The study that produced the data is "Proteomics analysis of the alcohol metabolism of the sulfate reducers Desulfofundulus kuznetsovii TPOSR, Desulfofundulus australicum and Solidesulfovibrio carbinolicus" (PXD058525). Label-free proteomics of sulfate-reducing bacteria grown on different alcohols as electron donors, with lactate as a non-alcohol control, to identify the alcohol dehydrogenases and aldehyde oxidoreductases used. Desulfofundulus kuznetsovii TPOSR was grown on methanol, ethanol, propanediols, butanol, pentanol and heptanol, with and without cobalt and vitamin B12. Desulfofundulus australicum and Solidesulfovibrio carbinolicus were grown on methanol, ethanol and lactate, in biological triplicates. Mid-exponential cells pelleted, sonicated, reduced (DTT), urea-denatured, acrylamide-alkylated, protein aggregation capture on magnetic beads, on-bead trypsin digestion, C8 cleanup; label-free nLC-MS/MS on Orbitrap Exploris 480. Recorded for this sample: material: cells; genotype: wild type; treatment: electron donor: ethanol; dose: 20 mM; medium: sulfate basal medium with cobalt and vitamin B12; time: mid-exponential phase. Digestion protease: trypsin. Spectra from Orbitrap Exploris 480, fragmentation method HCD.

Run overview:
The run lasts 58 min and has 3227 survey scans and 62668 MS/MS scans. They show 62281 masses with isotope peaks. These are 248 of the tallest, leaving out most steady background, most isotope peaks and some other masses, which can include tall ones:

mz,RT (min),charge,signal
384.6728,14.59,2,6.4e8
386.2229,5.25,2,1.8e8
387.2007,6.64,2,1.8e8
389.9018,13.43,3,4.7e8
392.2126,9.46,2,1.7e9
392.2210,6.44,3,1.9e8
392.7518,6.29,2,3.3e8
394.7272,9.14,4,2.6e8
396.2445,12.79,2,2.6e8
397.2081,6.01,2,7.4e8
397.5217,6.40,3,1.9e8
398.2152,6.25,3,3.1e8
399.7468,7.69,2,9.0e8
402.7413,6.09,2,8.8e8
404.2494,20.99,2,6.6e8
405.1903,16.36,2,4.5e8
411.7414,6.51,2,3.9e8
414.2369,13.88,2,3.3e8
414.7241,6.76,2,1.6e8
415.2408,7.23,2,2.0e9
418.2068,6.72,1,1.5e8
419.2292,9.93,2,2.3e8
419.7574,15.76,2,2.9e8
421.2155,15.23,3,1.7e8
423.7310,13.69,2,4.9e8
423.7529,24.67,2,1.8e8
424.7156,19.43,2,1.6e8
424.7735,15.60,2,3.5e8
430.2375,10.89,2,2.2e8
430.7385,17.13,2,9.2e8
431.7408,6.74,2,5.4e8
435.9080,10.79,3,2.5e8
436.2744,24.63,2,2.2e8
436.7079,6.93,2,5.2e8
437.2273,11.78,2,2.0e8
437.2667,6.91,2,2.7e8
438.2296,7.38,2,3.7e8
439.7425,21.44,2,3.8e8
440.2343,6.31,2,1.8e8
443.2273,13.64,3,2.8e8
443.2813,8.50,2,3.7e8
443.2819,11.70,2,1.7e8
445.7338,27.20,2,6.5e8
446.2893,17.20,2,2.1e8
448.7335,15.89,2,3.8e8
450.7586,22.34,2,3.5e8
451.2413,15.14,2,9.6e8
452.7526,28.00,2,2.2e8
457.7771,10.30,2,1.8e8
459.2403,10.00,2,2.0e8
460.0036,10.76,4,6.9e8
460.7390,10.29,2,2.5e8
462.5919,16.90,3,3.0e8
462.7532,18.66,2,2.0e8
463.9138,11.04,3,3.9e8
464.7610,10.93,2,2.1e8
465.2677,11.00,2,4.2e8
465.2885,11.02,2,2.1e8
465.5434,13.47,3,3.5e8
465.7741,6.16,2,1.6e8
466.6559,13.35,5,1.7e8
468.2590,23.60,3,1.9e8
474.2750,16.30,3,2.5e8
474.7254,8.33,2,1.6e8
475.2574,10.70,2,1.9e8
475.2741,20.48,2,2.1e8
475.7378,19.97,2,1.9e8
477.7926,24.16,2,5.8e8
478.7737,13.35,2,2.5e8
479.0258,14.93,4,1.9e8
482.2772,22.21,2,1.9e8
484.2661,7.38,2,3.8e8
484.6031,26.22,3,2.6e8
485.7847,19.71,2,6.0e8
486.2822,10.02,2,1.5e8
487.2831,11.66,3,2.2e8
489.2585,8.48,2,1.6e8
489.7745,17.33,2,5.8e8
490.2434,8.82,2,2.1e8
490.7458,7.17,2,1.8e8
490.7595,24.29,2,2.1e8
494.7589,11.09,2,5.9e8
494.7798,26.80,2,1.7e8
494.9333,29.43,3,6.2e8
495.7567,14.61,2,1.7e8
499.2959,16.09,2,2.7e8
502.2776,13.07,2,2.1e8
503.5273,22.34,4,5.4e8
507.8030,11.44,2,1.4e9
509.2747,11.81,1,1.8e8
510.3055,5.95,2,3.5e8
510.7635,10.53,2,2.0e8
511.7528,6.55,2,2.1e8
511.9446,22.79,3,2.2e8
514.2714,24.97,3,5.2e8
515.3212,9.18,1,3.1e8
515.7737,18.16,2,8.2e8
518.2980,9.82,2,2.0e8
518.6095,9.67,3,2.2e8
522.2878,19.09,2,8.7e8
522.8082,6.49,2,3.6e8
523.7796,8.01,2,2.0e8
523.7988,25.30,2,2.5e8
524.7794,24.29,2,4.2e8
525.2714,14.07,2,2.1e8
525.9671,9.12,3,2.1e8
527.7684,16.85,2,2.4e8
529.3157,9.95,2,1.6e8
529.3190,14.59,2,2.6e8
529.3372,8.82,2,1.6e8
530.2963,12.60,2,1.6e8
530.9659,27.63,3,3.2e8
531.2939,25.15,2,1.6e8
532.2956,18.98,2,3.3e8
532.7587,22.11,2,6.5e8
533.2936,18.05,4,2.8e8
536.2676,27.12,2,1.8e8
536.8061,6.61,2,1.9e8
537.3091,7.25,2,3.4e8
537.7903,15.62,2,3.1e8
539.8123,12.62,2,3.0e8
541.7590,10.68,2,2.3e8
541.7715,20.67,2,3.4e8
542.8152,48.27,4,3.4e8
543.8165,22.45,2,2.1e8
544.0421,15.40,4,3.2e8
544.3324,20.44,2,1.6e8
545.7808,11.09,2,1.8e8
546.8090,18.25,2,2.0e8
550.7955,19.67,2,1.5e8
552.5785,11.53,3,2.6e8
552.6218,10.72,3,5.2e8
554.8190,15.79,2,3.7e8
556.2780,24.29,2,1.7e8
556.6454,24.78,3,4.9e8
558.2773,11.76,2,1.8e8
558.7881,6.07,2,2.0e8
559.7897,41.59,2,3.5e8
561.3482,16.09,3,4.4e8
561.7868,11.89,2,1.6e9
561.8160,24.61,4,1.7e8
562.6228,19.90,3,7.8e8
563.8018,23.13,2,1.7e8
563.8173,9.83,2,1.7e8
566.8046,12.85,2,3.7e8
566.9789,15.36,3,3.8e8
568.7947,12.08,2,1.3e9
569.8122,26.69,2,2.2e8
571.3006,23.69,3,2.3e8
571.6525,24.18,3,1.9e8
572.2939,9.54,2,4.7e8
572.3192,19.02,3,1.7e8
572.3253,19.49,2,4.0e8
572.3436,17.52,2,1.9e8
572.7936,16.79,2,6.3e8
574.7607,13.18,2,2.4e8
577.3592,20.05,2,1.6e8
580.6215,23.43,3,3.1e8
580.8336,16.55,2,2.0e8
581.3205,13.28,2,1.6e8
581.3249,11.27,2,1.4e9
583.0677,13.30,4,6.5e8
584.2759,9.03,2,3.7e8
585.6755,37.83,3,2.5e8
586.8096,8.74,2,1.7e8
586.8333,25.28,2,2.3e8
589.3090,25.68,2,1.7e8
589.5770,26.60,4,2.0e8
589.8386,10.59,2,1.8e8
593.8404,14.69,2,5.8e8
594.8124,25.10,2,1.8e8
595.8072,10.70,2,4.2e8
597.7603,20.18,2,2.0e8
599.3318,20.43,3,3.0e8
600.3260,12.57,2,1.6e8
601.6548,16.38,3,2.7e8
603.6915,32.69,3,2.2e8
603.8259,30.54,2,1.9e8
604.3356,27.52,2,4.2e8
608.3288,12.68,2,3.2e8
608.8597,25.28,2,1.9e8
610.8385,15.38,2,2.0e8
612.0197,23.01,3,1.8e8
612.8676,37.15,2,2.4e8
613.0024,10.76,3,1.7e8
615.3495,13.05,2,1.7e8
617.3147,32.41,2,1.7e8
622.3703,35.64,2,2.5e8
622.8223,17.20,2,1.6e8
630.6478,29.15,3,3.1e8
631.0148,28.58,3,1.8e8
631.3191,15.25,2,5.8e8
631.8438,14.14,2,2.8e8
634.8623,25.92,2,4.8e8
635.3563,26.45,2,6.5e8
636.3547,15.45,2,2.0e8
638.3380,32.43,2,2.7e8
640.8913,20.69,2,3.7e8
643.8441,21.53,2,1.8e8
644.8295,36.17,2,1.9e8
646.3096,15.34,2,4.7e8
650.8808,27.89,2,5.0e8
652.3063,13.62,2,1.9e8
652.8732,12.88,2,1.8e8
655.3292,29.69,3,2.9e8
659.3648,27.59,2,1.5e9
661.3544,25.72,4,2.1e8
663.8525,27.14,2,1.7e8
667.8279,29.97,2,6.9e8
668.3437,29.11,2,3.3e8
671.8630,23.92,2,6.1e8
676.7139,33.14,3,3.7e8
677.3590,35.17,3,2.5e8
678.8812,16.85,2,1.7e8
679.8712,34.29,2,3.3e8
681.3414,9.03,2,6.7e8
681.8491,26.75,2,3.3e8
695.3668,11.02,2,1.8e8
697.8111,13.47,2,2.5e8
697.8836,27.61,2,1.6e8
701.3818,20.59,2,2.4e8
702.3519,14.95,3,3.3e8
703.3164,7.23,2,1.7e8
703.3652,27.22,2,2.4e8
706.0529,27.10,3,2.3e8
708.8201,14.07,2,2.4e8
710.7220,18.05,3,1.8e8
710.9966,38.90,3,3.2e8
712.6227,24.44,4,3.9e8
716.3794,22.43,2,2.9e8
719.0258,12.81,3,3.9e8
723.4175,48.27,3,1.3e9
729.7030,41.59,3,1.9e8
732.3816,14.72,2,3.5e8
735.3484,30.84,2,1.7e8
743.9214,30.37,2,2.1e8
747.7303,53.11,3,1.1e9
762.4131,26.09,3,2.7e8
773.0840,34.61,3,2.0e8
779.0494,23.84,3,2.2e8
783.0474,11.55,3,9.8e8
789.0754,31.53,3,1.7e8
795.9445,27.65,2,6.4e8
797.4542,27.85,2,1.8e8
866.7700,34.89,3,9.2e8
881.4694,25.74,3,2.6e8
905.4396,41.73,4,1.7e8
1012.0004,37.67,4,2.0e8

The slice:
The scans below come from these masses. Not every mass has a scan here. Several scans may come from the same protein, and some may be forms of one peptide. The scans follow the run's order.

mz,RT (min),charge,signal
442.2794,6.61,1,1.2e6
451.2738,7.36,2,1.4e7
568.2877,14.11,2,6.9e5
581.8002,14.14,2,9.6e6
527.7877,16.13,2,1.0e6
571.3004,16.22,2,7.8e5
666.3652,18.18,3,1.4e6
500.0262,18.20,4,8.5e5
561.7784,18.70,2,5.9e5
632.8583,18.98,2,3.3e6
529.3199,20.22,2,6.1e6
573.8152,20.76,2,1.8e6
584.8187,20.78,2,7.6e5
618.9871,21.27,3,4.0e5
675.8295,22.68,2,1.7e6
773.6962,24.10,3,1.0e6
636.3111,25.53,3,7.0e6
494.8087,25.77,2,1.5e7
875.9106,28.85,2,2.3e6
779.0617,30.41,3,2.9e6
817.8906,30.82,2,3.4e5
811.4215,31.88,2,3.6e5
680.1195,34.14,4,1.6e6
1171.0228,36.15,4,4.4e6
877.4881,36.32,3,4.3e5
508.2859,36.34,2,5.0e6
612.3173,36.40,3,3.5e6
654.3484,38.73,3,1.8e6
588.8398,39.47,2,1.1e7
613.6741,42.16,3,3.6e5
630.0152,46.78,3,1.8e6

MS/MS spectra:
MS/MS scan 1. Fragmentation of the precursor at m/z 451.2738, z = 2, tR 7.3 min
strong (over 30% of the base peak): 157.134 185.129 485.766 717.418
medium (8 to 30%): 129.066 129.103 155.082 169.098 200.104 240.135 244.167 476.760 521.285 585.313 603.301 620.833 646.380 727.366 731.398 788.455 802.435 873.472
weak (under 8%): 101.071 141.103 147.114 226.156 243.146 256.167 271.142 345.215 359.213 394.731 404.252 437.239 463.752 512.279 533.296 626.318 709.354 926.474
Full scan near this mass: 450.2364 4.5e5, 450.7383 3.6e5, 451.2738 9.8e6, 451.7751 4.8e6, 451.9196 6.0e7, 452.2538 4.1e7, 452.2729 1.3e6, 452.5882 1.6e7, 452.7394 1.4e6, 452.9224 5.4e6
Explained peaks:
y1-18	129.103
y1	147.114
a2	157.134
b2	185.129
b3	256.167
y6^2+	359.213
y7^2+	394.731
y3	404.252
y4	533.296
y5	646.380
y6	717.418
y7	788.455
Putative IDs:
1) LAALEKEK: 99%
Protein: Radical SAM protein (C3Y92_18790, A0A4V0YRB0, Solidesulfovibrio carbinolicus)
Likely also present: LAGAAPAAKEETPK (3+, m/z 451.92): y2 244.167, y3 345.215, y5 603.301, y6 731.398, y7 802.435, y8 873.472

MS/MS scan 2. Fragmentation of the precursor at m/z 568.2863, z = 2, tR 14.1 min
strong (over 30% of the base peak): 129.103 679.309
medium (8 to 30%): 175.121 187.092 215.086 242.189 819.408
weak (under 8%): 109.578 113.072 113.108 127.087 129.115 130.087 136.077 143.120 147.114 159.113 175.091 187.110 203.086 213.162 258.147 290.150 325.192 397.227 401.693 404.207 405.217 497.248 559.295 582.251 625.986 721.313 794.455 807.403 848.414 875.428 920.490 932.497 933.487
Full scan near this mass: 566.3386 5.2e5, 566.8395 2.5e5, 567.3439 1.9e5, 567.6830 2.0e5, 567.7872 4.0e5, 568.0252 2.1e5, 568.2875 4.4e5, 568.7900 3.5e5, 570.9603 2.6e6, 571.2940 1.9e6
Explained peaks: none
Putative IDs: none found

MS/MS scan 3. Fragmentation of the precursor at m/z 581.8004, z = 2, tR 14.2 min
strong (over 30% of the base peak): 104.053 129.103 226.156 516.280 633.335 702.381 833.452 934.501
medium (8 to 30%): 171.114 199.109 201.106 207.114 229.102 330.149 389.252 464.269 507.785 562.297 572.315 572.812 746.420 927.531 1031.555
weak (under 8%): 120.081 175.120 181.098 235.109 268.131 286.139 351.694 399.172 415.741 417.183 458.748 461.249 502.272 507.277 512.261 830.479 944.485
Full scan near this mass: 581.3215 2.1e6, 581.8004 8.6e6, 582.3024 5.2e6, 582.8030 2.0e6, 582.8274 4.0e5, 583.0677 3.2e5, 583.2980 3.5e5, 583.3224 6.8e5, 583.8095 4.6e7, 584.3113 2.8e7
Explained peaks:
Imm-M	104.053
internal PT-28	171.114
y1	175.120
internal PT-18	181.098
internal PT	199.109
a2	201.106
b2	229.102
internal PTS-18	268.131
internal PTS	286.139
b3	330.149
b4-18	399.172
b4	417.183
y9-18^2+	458.748
y4	461.249
y10-18^2+	507.277
b5-18	512.261
y10^2+	516.280
y5	562.297
y6	633.335
y7	746.420
y8	833.452
y9	934.501
y10	1031.555
Putative IDs:
1) MPTSIATNATR: 99%
Protein: Radical SAM protein (C3Y92_18790, A0A4V0YRB0, Solidesulfovibrio carbinolicus)

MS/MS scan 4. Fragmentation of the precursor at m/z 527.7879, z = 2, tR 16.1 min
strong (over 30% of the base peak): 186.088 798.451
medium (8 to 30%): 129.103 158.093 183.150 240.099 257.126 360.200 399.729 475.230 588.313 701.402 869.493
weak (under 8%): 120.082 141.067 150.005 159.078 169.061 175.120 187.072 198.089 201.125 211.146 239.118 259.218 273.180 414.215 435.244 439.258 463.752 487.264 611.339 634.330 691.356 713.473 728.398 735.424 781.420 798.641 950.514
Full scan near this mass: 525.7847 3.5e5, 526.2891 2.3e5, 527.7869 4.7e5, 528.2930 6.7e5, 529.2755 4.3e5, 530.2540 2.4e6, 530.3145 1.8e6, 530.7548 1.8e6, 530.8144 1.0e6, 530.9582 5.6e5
Explained peaks:
a2	158.093
internal DA-28	159.078
b2-17	169.061
y1	175.120
internal PI-28	183.150
b2	186.088
internal DA	187.072
internal PI	211.146
b3-18	239.118
b3-17	240.099
b3	257.126
y4	360.200
y8^2+	399.729
y9^2+	435.244
internal PILD	439.258
y5	475.230
y6	588.313
y7	701.402
y8-17	781.420
y8	798.451
y9	869.493
Putative IDs:
1) NAAPILDAGGR: 99%
Protein: Sensory/regulatory protein RpfC (C3Y92_03195, A0A4P6HYA0, Solidesulfovibrio carbinolicus)

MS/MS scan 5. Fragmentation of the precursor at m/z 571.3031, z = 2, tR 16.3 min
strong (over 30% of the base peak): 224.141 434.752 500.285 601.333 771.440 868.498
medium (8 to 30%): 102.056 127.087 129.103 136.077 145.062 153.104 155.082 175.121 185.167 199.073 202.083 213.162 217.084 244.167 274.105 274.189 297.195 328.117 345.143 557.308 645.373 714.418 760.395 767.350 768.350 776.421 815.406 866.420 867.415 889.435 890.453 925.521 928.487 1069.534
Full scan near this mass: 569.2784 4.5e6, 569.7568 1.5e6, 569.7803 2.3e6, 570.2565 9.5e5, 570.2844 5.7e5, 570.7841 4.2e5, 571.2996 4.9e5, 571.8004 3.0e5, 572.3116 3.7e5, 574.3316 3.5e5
Explained peaks:
Imm-E	102.056
internal GP-28	127.087
internal GP	155.082
y1	175.121
b2-18	199.073
b2	217.084
b3	274.105
y2	274.189
y8^2+	434.752
y4	500.285
y5	601.333
y6	714.418
y7	771.440
y8	868.498
y9	925.521
Putative IDs:
1) DTGPGITPEVR: 90%
Protein: Sensory/regulatory protein RpfC (C3Y92_03195, A0A4P6HYA0, Solidesulfovibrio carbinolicus)

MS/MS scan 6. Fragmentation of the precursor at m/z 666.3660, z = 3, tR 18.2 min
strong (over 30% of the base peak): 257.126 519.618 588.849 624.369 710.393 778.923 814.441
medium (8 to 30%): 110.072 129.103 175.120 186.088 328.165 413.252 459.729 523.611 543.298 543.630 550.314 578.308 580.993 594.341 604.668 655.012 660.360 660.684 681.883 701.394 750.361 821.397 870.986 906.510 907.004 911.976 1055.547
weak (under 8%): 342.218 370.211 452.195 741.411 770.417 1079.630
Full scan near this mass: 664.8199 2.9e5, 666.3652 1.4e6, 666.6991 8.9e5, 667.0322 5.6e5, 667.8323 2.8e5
Explained peaks:
Imm-H	110.072
y1	175.120
b2	186.088
b3	257.126
a4	342.218
b4	370.211
b10^2+	459.729
a6	550.314
b6	578.308
y17^3+	580.993
y11^2+	588.849
y18^3+	604.668
y12^2+	624.369
precursor-18^3+	660.360
precursor-17^3+	660.684
y13^2+	681.883
y14-18^2+	701.394
y14^2+	710.393
b8	750.361
y15^2+	778.923
y16^2+	814.441
b9	821.397
y17^2+	870.986
y18^2+	906.510
y18^2+ iso1	907.004
y10	1079.630
Putative IDs:
1) GQALAHGDAPPPALAEAVRR: 99%
Protein: Histidine kinase (C3Y92_01650, A0A4P6HG38, Solidesulfovibrio carbinolicus)

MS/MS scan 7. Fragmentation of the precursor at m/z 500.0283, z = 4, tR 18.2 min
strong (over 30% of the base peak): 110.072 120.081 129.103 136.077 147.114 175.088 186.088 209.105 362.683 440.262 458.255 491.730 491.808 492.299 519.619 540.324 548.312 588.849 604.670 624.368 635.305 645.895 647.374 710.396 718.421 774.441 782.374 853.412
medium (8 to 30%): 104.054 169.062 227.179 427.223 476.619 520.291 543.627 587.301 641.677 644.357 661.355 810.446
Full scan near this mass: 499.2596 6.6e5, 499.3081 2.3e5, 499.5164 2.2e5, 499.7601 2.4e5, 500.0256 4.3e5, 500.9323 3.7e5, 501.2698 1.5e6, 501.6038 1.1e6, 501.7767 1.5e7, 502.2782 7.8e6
Same neutral mass as scan 6, in a different charge state and at about the same time. The peaks in common include that scan's b2, y11^2+, y12^2+, y14^2+ and y18^3+.
Explained peaks:
Imm-H	110.072
b2-17	169.062
b2	186.088
y15^3+	519.619
y10^2+	540.324
y11^2+	588.849
y18^3+	604.670
y12^2+	624.368
y14^2+	710.396
Putative IDs:
1) GQALAHGDAPPPALAEAVRR: 90%
Protein: Histidine kinase (C3Y92_01650, A0A4P6HG38, Solidesulfovibrio carbinolicus)
Likely also present: KDDLYFAVDSAKK (3+, m/z 500.60): y1 147.114, b5 635.305, y6 647.374, b6 782.374, b7 853.412

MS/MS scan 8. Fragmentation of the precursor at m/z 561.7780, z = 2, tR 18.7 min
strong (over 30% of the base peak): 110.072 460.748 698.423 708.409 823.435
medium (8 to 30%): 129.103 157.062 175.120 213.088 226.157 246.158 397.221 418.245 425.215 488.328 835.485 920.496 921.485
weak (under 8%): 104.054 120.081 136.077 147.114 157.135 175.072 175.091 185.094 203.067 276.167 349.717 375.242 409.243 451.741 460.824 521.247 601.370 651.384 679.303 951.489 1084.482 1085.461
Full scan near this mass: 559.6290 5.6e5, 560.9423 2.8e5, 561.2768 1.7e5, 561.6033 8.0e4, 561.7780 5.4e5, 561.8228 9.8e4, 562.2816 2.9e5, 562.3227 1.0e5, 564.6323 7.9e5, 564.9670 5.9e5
Explained peaks:
Imm-Y	136.077
a2	175.072
y1	175.120
b2	203.067
y2	276.167
y3	375.242
y8-18^2+	451.741
y8^2+	460.748
y4	488.328
y5	651.384
y6	708.409
y7	823.435
y8	920.496
Putative IDs:
1) SDPDGYLVTR: 99%
Protein: Glycosyl hydrolase (C3Y92_16255, A0A4P6I427, Solidesulfovibrio carbinolicus)

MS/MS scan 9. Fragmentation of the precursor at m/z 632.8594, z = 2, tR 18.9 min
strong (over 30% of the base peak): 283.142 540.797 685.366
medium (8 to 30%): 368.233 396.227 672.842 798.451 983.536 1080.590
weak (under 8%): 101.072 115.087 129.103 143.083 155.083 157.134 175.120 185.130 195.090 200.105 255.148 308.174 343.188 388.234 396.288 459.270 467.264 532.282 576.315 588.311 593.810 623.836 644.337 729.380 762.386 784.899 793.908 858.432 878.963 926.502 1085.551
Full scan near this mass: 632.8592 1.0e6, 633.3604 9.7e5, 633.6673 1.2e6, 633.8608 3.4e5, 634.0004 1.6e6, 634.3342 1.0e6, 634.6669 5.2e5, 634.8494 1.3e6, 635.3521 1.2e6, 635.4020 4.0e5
Explained peaks:
Imm-Q	101.072
internal AA-28	115.087
internal AA	143.083
internal PG	155.083
a2	157.134
y1	175.120
b2	185.130
internal PGQ	283.142
y7^2+	343.188
y4	388.234
internal PGQL	396.227
y5	459.270
b5	467.264
y11-17^2+	532.282
y11^2+	540.797
y12^2+	576.315
y6	588.311
y7	685.366
y8	798.451
y9	926.502
y10	983.536
y11	1080.590
Putative IDs:
1) LAPGQLPEAAAAR: 99%
Protein: Histidine kinase (C3Y92_01650, A0A4P6HG38, Solidesulfovibrio carbinolicus)

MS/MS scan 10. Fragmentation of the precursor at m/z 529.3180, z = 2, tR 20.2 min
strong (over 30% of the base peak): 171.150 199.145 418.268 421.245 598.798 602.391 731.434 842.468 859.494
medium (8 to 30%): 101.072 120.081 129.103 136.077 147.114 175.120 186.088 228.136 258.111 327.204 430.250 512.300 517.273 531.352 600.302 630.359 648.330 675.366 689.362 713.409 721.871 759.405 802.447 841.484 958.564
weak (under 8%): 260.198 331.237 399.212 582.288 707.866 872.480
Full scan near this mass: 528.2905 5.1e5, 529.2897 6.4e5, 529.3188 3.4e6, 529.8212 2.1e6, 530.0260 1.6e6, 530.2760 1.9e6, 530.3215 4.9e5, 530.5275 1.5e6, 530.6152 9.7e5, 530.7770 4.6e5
Explained peaks:
Imm-Q	101.072
y1-18	129.103
y1	147.114
a2	171.150
b2	199.145
internal VQ	228.136
internal QE	258.111
y2	260.198
b3	327.204
y3	331.237
y4	418.268
y8-18^2+	421.245
y8^2+	430.250
y5	531.352
y6	602.391
y7	731.434
y8-18	841.484
y8-17	842.468
y8	859.494
y9	958.564
Putative IDs:
1) VVQEALSAIK: 99%
Protein: Radical SAM protein (C3Y92_18790, A0A4V0YRB0, Solidesulfovibrio carbinolicus)

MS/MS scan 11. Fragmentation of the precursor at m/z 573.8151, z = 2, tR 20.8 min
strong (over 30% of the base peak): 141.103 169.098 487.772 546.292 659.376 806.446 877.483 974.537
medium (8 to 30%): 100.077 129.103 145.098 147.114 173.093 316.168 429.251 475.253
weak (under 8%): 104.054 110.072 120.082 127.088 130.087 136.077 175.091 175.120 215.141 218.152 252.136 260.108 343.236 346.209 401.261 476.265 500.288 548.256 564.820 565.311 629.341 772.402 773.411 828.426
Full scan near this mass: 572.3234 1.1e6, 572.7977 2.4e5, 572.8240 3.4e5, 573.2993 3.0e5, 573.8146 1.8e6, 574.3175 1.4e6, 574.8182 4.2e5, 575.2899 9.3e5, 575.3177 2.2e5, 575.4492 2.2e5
Explained peaks:
Imm-F	120.082
y1-18	129.103
y1-17	130.087
internal PA-28	141.103
a2	145.098
y1	147.114
internal PA	169.098
b2	173.093
y2	218.152
b3-18	252.136
internal PAF	316.168
y3	346.209
internal PAFL	429.251
y4	475.253
y9^2+	487.772
internal PAFLA	500.288
y5	546.292
y6	659.376
y7	806.446
y8	877.483
y9	974.537
Putative IDs:
1) ATPAFLAEQAK: 99%
Protein: Glycosyl hydrolase (C3Y92_16255, A0A4P6I427, Solidesulfovibrio carbinolicus)

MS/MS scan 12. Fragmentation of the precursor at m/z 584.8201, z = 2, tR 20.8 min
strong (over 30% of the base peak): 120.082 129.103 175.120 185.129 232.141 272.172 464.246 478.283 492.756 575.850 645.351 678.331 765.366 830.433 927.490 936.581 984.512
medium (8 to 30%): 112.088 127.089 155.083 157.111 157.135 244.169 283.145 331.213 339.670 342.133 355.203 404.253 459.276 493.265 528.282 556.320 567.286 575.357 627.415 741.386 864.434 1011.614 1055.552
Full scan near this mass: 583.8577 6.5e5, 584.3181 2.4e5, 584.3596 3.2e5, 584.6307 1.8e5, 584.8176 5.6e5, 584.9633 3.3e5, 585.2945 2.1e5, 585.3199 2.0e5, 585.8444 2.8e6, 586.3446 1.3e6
Explained peaks:
Imm-R-17	112.088
internal GP-28	127.089
internal GP	155.083
y1-18	157.111
a2	157.135
y1	175.120
b2	185.129
internal PGQ	283.145
y3	331.213
y4	459.276
y8^2+	464.246
y9^2+	492.756
y10^2+	528.282
y5	645.351
y7	830.433
y8	927.490
y9	984.512
y10	1055.552
Putative IDs:
1) LAGPGQWQGVR: 99%
Protein: Thioester oxidase (C3Y92_08010, A0A4P6HPS5, Solidesulfovibrio carbinolicus)

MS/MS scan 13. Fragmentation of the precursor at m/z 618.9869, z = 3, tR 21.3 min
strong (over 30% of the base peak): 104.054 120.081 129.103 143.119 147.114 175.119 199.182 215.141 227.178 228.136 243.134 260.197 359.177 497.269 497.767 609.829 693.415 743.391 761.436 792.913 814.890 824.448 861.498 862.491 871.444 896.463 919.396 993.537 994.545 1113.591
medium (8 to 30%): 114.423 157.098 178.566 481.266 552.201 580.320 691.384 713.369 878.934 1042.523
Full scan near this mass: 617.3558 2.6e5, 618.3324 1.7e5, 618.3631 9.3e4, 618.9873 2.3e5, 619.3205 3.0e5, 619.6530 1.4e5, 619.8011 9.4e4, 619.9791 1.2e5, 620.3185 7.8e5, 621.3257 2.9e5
Explained peaks:
y1-18	129.103
y1	147.114
a2	199.182
b2	227.178
y5	580.320
y6	743.391
y15^2+	814.890
y16^2+	871.444
y8-17	896.463
y9	1042.523
y10	1113.591
Putative IDs:
1) ILDANSQAEAVYGYGRK: 90%
Protein: histidine kinase (C3Y92_09275, A0A4V0YQT3, Solidesulfovibrio carbinolicus)

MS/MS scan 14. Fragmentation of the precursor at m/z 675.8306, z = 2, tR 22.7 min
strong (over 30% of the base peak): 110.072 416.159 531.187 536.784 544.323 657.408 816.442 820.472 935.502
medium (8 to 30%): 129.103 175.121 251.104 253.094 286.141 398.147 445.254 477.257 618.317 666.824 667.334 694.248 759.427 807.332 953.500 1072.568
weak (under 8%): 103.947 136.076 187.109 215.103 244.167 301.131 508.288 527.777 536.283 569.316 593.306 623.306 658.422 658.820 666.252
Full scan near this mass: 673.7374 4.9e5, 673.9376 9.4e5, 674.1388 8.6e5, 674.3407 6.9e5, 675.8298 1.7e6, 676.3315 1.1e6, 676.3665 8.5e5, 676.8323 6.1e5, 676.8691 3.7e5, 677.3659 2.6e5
Explained peaks:
Imm-H	110.072
Imm-Y	136.076
y1	175.121
a2	251.104
internal HD	253.094
internal YH	301.131
b3-18	398.147
b3	416.159
y4	445.254
y9-18^2+	527.777
b4	531.187
y9^2+	536.784
y5	544.323
y10^2+	618.317
y6	657.408
a5	666.252
precursor-18^2+	666.824
b5	694.248
b6	807.332
y7	820.472
y8	935.502
y9	1072.568
Putative IDs:
1) DYHDYIVGNVR: 99%
Protein: Radical SAM protein (C3Y92_18790, A0A4V0YRB0, Solidesulfovibrio carbinolicus)

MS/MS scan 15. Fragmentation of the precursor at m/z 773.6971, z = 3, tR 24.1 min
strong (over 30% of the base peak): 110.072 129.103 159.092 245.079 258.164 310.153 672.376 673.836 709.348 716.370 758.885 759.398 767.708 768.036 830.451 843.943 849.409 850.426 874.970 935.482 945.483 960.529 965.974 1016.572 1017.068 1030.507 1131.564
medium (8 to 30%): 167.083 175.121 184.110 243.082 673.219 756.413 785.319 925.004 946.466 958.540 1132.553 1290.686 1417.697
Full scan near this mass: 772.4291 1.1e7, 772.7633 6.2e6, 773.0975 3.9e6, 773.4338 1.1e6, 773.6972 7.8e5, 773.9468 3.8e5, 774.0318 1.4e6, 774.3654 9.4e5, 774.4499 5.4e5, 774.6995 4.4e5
Explained peaks:
Imm-W	159.092
y1	175.121
b2-17	243.082
internal ED	245.079
y7	672.376
b6-17	673.219
y13^2+	673.836
y14^2+	709.348
y15^2+	758.885
y8	759.398
precursor-18^3+	767.708
precursor-17^3+	768.036
b7-18	785.319
y9	830.451
y17^2+	843.943
y10	945.483
y19^2+	965.974
y20^2+	1030.507
y11	1131.564
y14	1417.697
Putative IDs:
1) QMEDEGLVASQWDASGSGPAKR: 99%
Protein: PadR family transcriptional regulator (C3Y92_01200, A0A4P6HLG6, Solidesulfovibrio carbinolicus)

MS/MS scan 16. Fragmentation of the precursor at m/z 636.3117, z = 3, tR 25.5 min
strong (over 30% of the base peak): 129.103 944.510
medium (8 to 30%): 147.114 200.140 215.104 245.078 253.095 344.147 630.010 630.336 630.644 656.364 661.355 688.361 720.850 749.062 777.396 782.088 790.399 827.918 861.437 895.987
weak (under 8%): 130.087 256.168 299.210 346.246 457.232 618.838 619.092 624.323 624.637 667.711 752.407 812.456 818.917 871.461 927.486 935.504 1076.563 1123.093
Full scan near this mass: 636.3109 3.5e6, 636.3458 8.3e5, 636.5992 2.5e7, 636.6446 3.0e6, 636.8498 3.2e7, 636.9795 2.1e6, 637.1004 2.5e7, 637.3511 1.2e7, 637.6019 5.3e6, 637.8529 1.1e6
Explained peaks:
b2	253.095
y11^2+	720.850
y12^2+	777.396
y13-18^2+	818.917
y13^2+	827.918
Putative IDs:
1) DHTITELWNSESYRR: 60%
Protein: Radical SAM protein (C3Y92_18790, A0A4V0YRB0, Solidesulfovibrio carbinolicus), if the peptide is right

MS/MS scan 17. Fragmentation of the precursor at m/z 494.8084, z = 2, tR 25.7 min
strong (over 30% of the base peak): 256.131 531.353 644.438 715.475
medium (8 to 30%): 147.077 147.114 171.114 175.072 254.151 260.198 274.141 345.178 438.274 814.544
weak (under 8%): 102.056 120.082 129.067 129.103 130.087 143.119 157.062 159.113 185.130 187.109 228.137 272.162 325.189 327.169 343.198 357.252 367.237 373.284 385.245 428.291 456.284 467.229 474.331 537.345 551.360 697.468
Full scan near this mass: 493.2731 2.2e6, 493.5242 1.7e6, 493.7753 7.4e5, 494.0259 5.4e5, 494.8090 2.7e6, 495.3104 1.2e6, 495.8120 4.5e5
Explained peaks:
y1-18	129.103
y1-17	130.087
internal VA-28	143.119
a2	147.077
y1	147.114
b2-18	157.062
internal SV-28	159.113
internal VA	171.114
b2	175.072
internal AL	185.130
internal SV	187.109
internal LGT-18	254.151
b3-18	256.131
y2	260.198
internal LGT	272.162
b3	274.141
b4-18	327.169
internal ALGT	343.198
b4	345.178
y3	373.284
internal LGTI	385.245
y4	474.331
y5	531.353
y6	644.438
y7-18	697.468
y7	715.475
y8	814.544
Putative IDs:
1) SSVALGTILK: 99%
Protein: Radical SAM protein (C3Y92_18790, A0A4V0YRB0, Solidesulfovibrio carbinolicus)

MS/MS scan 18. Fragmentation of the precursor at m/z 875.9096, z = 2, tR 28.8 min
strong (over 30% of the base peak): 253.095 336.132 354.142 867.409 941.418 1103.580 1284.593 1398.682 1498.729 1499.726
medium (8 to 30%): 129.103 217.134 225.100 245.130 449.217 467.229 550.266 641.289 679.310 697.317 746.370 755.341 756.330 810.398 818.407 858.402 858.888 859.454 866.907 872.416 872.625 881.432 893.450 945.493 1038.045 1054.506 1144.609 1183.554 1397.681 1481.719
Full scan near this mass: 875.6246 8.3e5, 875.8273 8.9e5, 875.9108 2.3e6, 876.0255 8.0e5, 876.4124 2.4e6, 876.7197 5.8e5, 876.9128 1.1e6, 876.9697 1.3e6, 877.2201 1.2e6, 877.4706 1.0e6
Explained peaks:
a2	225.100
b2	253.095
b3-18	336.132
b3	354.142
b4-18	449.217
b4	467.229
b5-18	550.266
y5	641.289
b6-18	679.310
b6	697.317
y6	755.341
b7	810.398
y13^2+	818.407
precursor-18^2+	866.907
precursor-17^2+	867.409
y7	941.418
y8	1054.506
y9	1183.554
y10	1284.593
y11	1397.681
y11 iso1	1398.682
y12-17	1481.719
y12	1498.729
y12 iso1	1499.726
Putative IDs:
1) DHTITELWNSESYR: 99%
Protein: Radical SAM protein (C3Y92_18790, A0A4V0YRB0, Solidesulfovibrio carbinolicus)

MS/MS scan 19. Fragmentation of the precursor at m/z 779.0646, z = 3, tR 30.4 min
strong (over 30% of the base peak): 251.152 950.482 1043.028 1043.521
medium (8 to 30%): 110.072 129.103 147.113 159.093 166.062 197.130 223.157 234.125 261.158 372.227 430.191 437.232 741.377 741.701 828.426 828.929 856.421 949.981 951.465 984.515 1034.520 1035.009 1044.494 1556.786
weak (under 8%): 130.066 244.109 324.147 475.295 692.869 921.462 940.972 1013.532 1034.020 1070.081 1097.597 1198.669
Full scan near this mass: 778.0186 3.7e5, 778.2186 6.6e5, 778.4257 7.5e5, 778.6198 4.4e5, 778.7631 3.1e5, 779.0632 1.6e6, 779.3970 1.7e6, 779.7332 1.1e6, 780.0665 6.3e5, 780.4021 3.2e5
Explained peaks:
Imm-H	110.072
y1-18	129.103
y1	147.113
Imm-W	159.093
a2	223.157
internal WG	244.109
b2	251.152
y2	261.158
internal HW	324.147
internal WGW	430.191
b3	437.232
y4	475.295
y11^2+	692.869
y12-18^2+	741.377
y14^2+	828.426
y14^2+ iso1	828.929
y7	856.421
y15^2+	921.462
y16-18^2+	940.972
y16^2+	949.981
y16^2+ iso1	950.482
b8	951.465
y8	984.515
y17-18^2+	1034.020
y17-17^2+	1034.520
y17^2+	1043.028
y17^2+ iso1	1043.521
y9	1097.597
y10	1198.669
y13	1556.786
Putative IDs:
1) LHWGWVGDWTIKDHETLNK: 99%
Protein: Radical SAM protein (C3Y92_18790, A0A4V0YRB0, Solidesulfovibrio carbinolicus)

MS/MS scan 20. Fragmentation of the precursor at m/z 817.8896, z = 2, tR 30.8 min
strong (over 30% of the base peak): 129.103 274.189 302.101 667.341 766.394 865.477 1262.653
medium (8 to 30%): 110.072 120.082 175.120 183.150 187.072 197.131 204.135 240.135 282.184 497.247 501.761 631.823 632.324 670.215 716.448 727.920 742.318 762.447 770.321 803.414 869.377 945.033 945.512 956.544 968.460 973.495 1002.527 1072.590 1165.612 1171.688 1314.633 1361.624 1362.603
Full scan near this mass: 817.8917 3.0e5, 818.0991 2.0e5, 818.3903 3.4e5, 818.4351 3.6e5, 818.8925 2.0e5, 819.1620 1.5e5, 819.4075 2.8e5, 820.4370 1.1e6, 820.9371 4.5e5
Explained peaks:
Imm-H	110.072
Imm-F	120.082
y1	175.120
b2	187.072
y2	274.189
b3	302.101
y8^2+	501.761
y10^2+	631.823
y10^2+ iso1	632.324
y11^2+	667.341
a7	742.318
y6	766.394
b7	770.321
y7	865.477
b8	869.377
b9	968.460
y8	1002.527
y9	1165.612
y10	1262.653
Putative IDs:
1) DADAPYHVVFMDVR: 99%
Protein: Sensory/regulatory protein RpfC (C3Y92_03195, A0A4P6HYA0, Solidesulfovibrio carbinolicus)

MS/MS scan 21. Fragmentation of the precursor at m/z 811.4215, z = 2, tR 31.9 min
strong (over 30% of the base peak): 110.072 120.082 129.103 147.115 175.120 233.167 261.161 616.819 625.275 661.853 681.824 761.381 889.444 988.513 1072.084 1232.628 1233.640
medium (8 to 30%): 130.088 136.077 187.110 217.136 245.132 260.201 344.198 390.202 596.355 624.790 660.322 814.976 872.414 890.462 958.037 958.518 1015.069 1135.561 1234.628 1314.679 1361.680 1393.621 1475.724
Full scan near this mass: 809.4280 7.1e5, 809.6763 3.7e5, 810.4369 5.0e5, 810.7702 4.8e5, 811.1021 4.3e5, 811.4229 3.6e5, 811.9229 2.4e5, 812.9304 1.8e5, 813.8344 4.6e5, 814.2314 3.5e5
Explained peaks:
Imm-F	120.082
y1	175.120
a2	233.167
b2	261.161
internal PFV	344.198
b3	390.202
y11^2+	616.819
y6	660.322
y7	761.381
y8-17	872.414
y8	889.444
y9	988.513
y10	1135.561
y11	1232.628
y11 iso1	1233.640
y12	1361.680
Putative IDs:
1) IFEPFVQTEDAVAR: 99%
Protein: Sensory/regulatory protein RpfC (C3Y92_03195, A0A4P6HYA0, Solidesulfovibrio carbinolicus)

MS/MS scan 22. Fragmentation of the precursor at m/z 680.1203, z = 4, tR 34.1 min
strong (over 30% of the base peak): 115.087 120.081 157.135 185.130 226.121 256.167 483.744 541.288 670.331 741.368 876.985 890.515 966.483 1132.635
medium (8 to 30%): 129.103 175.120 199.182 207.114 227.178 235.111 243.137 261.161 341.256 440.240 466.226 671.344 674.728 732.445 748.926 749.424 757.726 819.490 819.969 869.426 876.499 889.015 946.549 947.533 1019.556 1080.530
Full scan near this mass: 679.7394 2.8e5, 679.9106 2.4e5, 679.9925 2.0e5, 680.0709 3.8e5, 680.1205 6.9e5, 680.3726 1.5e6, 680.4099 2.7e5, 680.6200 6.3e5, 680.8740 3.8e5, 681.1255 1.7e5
Explained peaks:
Imm-F	120.081
a2	157.135
y1	175.120
b2	185.130
internal FS-28	207.114
internal PQ	226.121
internal FS	235.111
internal LE	243.137
b3	256.167
internal FL	261.161
y4	440.240
y9^2+	483.744
y5	541.288
y6	670.331
y7	741.368
y8	869.426
b15^2+	876.499
y9	966.483
y10	1080.530
Putative IDs:
1) LAALEKEKFLFSFLNPQAETGHAR: 90%
Protein: Radical SAM protein (C3Y92_18790, A0A4V0YRB0, Solidesulfovibrio carbinolicus)

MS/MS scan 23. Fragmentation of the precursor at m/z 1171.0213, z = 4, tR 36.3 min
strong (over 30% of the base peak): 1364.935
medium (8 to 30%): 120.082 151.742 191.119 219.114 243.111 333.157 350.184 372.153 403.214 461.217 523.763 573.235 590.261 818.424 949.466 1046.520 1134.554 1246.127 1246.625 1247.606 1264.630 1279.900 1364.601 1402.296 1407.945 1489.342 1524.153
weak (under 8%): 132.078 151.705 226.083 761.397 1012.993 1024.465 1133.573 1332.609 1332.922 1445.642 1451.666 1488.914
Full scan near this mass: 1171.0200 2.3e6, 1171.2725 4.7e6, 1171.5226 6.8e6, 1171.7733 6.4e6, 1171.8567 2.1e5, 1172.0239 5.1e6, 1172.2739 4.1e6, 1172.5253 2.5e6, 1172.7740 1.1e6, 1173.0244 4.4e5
Explained peaks: none
Putative IDs: unassigned

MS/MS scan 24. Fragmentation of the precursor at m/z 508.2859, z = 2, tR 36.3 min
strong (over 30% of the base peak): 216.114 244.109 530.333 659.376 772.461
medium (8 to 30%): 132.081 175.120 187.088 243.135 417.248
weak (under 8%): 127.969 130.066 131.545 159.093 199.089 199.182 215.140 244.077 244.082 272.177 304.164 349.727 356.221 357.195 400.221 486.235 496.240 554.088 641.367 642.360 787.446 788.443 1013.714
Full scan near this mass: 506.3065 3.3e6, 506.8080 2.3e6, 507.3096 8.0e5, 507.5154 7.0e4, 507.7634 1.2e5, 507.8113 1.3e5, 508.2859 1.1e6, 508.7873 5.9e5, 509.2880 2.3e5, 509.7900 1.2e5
Explained peaks:
Imm-W	159.093
y1	175.120
internal LE-28	215.140
a2	216.114
internal LE	243.135
b2	244.109
y2	304.164
internal LEI	356.221
b3	357.195
y3-17	400.221
y3	417.248
b4	486.235
y4	530.333
y5-18	641.367
y5	659.376
y6	772.461
Putative IDs:
1) GWLEIIER: 99%
Protein: Radical SAM protein (C3Y92_18790, A0A4V0YRB0, Solidesulfovibrio carbinolicus)

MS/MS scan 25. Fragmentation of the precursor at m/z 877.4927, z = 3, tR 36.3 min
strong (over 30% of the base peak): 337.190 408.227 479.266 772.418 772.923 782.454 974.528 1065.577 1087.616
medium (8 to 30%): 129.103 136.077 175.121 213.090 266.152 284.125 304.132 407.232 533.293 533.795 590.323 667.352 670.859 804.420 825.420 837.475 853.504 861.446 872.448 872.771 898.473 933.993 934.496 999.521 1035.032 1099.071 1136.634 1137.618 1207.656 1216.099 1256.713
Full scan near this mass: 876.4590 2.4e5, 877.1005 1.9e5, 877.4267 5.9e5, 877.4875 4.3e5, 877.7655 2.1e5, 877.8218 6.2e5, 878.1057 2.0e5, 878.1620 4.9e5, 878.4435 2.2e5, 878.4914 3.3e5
Explained peaks:
y1	175.121
internal PPA	266.152
internal APD	284.125
internal PPAA	337.190
internal PPAAA	408.227
internal PPAAAA	479.266
y10^2+	533.293
y10^2+ iso1	533.795
y16^2+	772.418
y7	782.454
y8	853.504
b8	861.446
b9	974.528
y10	1065.577
b10	1087.616
y11	1136.634
y12	1207.656
Putative IDs:
1) IHPVDLDALLPPAAAAPDAPALTQPR: 90%
Protein: Histidine kinase (C3Y92_01650, A0A4P6HG38, Solidesulfovibrio carbinolicus)

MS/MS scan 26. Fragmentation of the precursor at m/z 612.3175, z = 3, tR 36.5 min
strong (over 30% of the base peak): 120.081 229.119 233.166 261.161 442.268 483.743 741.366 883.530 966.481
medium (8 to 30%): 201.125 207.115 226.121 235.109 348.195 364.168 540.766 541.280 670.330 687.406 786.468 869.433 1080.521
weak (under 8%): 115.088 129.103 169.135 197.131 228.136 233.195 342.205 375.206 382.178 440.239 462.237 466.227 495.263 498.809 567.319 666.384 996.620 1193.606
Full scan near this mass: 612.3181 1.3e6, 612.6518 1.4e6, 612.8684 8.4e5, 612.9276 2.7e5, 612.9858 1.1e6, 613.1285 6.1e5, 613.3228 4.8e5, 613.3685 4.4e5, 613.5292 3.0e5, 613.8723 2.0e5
Compared with scan 22, the neutral mass is about 882.52 Da lighter. Shared peaks include scan 22's y4, y6, y7, y8, y9, y9^2+ and y10.
Explained peaks:
Imm-F	120.081
internal FS-28	207.115
internal PQ	226.121
internal LN	228.136
a2	233.166
internal FS	235.109
b2	261.161
internal LFS	348.195
internal FSF-18	364.168
internal FLN	375.206
internal FSF	382.178
y4	440.239
internal SFLN	462.237
y9^2+	483.743
b4	495.263
y10^2+	540.766
y6	670.330
y7	741.366
y8	869.433
y9	966.481
y10	1080.521
y11	1193.606
Putative IDs:
1) FLFSFLNPQAETGHAR: 99%
Protein: Radical SAM protein (C3Y92_18790, A0A4V0YRB0, Solidesulfovibrio carbinolicus)
Likely also present: DLLPVLEQVAK (2+, m/z 612.87): b2 229.119, b3 342.205, y6 687.406, y8 883.530, y9 996.620

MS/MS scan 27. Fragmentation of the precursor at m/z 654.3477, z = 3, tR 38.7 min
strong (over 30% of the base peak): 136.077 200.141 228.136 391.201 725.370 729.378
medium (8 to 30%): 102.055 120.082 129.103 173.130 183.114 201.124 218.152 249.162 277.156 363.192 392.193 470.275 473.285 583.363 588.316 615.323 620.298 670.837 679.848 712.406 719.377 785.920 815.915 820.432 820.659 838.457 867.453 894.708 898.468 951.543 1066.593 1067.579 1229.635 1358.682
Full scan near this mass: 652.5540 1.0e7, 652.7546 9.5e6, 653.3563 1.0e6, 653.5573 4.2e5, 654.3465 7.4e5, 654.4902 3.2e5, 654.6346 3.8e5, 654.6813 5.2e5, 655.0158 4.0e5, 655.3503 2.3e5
Explained peaks:
Imm-E	102.055
Imm-Y	136.077
a2	200.141
b2	228.136
internal LY-28	249.162
internal LY	277.156
y6^2+	363.192
b3	391.201
y4	473.285
y5	588.316
y10^2+	615.323
y11-18^2+	670.837
y11^2+	679.848
y6	725.370
y12^2+	729.378
y13^2+	785.920
y7	838.457
y14^2+	867.453
y8	951.543
y10	1229.635
y11	1358.682
Putative IDs:
1) NLYLVEYDLIHDVQAR: 99%
Protein: Histidine kinase (C3Y92_01650, A0A4P6HG38, Solidesulfovibrio carbinolicus)

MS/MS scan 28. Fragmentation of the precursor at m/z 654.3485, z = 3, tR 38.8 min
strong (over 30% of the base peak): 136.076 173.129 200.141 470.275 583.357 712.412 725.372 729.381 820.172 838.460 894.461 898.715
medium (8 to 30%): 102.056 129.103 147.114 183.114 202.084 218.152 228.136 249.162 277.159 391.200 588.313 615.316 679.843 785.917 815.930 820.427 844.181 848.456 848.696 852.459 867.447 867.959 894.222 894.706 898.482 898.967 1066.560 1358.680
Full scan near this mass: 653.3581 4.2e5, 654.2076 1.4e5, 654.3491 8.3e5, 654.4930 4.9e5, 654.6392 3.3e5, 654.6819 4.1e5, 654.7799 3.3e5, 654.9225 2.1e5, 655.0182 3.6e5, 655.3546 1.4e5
The same precursor as scan 27 and at about the same time. Shared peaks include scan 27's y6, y7, y10^2+, y11, y11^2+, y12^2+, y13^2+ and y14^2+.
Explained peaks:
Imm-E	102.056
Imm-Y	136.076
a2	200.141
b2	228.136
internal LY-28	249.162
internal LY	277.159
b3	391.200
y5	588.313
y10^2+	615.316
y11^2+	679.843
y6	725.372
y12^2+	729.381
y13^2+	785.917
y7	838.460
y14^2+	867.447
y9	1066.560
y11	1358.680
Putative IDs:
1) NLYLVEYDLIHDVQAR: 99%
Protein: Histidine kinase (C3Y92_01650, A0A4P6HG38, Solidesulfovibrio carbinolicus)

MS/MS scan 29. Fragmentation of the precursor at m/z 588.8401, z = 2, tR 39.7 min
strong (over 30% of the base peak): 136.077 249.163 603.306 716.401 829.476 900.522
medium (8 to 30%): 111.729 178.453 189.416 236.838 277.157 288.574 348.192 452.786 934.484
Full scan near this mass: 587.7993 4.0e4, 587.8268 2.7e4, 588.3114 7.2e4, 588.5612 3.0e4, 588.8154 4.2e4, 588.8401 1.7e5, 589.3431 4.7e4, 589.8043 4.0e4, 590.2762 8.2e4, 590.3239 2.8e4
Explained peaks:
Imm-Y	136.077
a2	249.163
b2	277.157
b3	348.192
y5	603.306
y6	716.401
y7	829.476
y8	900.522
Putative IDs:
1) YLALLEDLAR: 90%
Protein: Radical SAM protein (C3Y92_18790, A0A4V0YRB0, Solidesulfovibrio carbinolicus)

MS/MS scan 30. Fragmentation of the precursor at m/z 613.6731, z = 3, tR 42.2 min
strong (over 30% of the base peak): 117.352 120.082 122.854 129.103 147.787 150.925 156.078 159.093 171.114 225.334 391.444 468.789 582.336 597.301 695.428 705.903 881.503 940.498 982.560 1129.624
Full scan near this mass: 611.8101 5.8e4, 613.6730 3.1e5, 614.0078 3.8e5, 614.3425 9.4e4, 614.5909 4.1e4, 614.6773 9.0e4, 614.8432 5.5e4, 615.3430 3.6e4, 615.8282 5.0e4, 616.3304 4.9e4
Explained peaks:
Imm-F	120.082
y1	156.078
Imm-W	159.093
b2	171.114
y5	582.336
b7	597.301
y6	695.428
y12^2+	705.903
y7	881.503
b10-18	940.498
y8	982.560
y9	1129.624
Putative IDs:
1) LGGNSPALFTWLANLKH: 99%
Protein: Glycosyl hydrolase (C3Y92_16255, A0A4P6I427, Solidesulfovibrio carbinolicus)

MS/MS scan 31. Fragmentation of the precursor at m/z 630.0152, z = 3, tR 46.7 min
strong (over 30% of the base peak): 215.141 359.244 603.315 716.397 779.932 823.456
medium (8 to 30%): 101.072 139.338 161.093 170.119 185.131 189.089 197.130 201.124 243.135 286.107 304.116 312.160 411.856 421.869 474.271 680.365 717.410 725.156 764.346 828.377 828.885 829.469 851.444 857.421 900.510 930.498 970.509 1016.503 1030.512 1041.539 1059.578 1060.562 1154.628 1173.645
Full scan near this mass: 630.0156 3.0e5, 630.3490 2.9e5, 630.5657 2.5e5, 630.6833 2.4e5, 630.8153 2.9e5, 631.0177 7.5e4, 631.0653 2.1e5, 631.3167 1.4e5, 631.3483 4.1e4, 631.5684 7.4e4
Compared with scan 29, the neutral mass is about 711.36 Da heavier. Recurring here: scan 29's y5, y6, y7 and y8.
Explained peaks:
internal LA	185.131
internal IS	201.124
a2	215.141
b2	243.135
b3-18	312.160
y3	359.244
y4	474.271
y5	603.315
y6	716.397
y13^2+	779.932
y14^2+	823.456
y7	829.469
b7-18	857.421
y8	900.510
b8-18	970.509
b9-18	1041.539
b10-18	1154.628
Putative IDs:
1) EISPERYLALLEDLAR: 99%
Protein: Radical SAM protein (C3Y92_18790, A0A4V0YRB0, Solidesulfovibrio carbinolicus)

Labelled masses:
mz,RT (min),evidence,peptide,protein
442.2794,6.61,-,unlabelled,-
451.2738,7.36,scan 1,LAALEKEK,Radical SAM protein (A0A4V0YRB0)
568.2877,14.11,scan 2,unlabelled,-
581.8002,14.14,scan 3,MPTSIATNATR,Radical SAM protein (A0A4V0YRB0)
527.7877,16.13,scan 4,NAAPILDAGGR,Sensory/regulatory protein RpfC (A0A4P6HYA0)
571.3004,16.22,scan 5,DTGPGITPEVR,Sensory/regulatory protein RpfC (A0A4P6HYA0)
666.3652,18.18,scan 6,GQALAHGDAPPPALAEAVRR,Histidine kinase (A0A4P6HG38)
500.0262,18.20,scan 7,GQALAHGDAPPPALAEAVRR,Histidine kinase (A0A4P6HG38)
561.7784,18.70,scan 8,SDPDGYLVTR,Glycosyl hydrolase (A0A4P6I427)
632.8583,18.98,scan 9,LAPGQLPEAAAAR,Histidine kinase (A0A4P6HG38)
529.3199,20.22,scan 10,VVQEALSAIK,Radical SAM protein (A0A4V0YRB0)
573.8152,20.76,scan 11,ATPAFLAEQAK,Glycosyl hydrolase (A0A4P6I427)
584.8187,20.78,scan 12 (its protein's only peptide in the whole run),LAGPGQWQGVR,Thioester oxidase (A0A4P6HPS5) (rests on one peptide)
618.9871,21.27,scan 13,ILDANSQAEAVYGYGRK,histidine kinase (A0A4V0YQT3)
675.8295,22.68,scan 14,DYHDYIVGNVR,Radical SAM protein (A0A4V0YRB0)
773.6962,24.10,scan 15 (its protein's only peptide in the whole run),QMEDEGLVASQWDASGSGPAKR,PadR family transcriptional regulator (A0A4P6HLG6) (rests on one peptide)
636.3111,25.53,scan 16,DHTITELWNSESYRR (uncertain),"Radical SAM protein (A0A4V0YRB0), if the peptide is right"
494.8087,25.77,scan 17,SSVALGTILK,Radical SAM protein (A0A4V0YRB0)
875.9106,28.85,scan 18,DHTITELWNSESYR,Radical SAM protein (A0A4V0YRB0)
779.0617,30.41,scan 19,LHWGWVGDWTIKDHETLNK,Radical SAM protein (A0A4V0YRB0)
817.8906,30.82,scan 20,DADAPYHVVFMDVR,Sensory/regulatory protein RpfC (A0A4P6HYA0)
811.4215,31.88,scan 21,IFEPFVQTEDAVAR,Sensory/regulatory protein RpfC (A0A4P6HYA0)
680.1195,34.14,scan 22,LAALEKEKFLFSFLNPQAETGHAR,Radical SAM protein (A0A4V0YRB0)
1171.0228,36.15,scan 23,unlabelled,-
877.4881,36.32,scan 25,IHPVDLDALLPPAAAAPDAPALTQPR,Histidine kinase (A0A4P6HG38)
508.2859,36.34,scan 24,GWLEIIER,Radical SAM protein (A0A4V0YRB0)
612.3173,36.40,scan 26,FLFSFLNPQAETGHAR,Radical SAM protein (A0A4V0YRB0)
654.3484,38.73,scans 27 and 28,NLYLVEYDLIHDVQAR,Histidine kinase (A0A4P6HG38)
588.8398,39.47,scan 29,YLALLEDLAR,Radical SAM protein (A0A4V0YRB0)
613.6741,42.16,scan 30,LGGNSPALFTWLANLKH,Glycosyl hydrolase (A0A4P6I427)
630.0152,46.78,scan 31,EISPERYLALLEDLAR,Radical SAM protein (A0A4V0YRB0)

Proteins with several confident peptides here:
- Scans 1, 3, 10, 14, 17, 18, 19, 22, 24, 26, 29 and 31: 12 peptides of Radical SAM protein (C3Y92_18790, A0A4V0YRB0, Solidesulfovibrio carbinolicus). These scans cover residues 5-14, 29-52, 93-108, 127-134, 140-150, 193-202, 273-291 and 356-380 of its 404 residues. Scan 16 may belong here too.
- Scans 4, 5, 20 and 21: 4 peptides of Sensory/regulatory protein RpfC (C3Y92_03195, A0A4P6HYA0, Solidesulfovibrio carbinolicus). These scans cover residues 250-260, 449-459, 462-475 and 585-598 of its 669 residues.
- Scans 6, 7, 9, 25, 27 and 28: 4 peptides of Histidine kinase (C3Y92_01650, A0A4P6HG38, Solidesulfovibrio carbinolicus). These scans cover residues 169-184, 248-273, 291-303 and 345-364 of its 387 residues.
- Scans 8, 11 and 30: 3 peptides of Glycosyl hydrolase (C3Y92_16255, A0A4P6I427, Solidesulfovibrio carbinolicus). These scans cover residues 238-248, 298-307 and 346-362 of its 362 residues.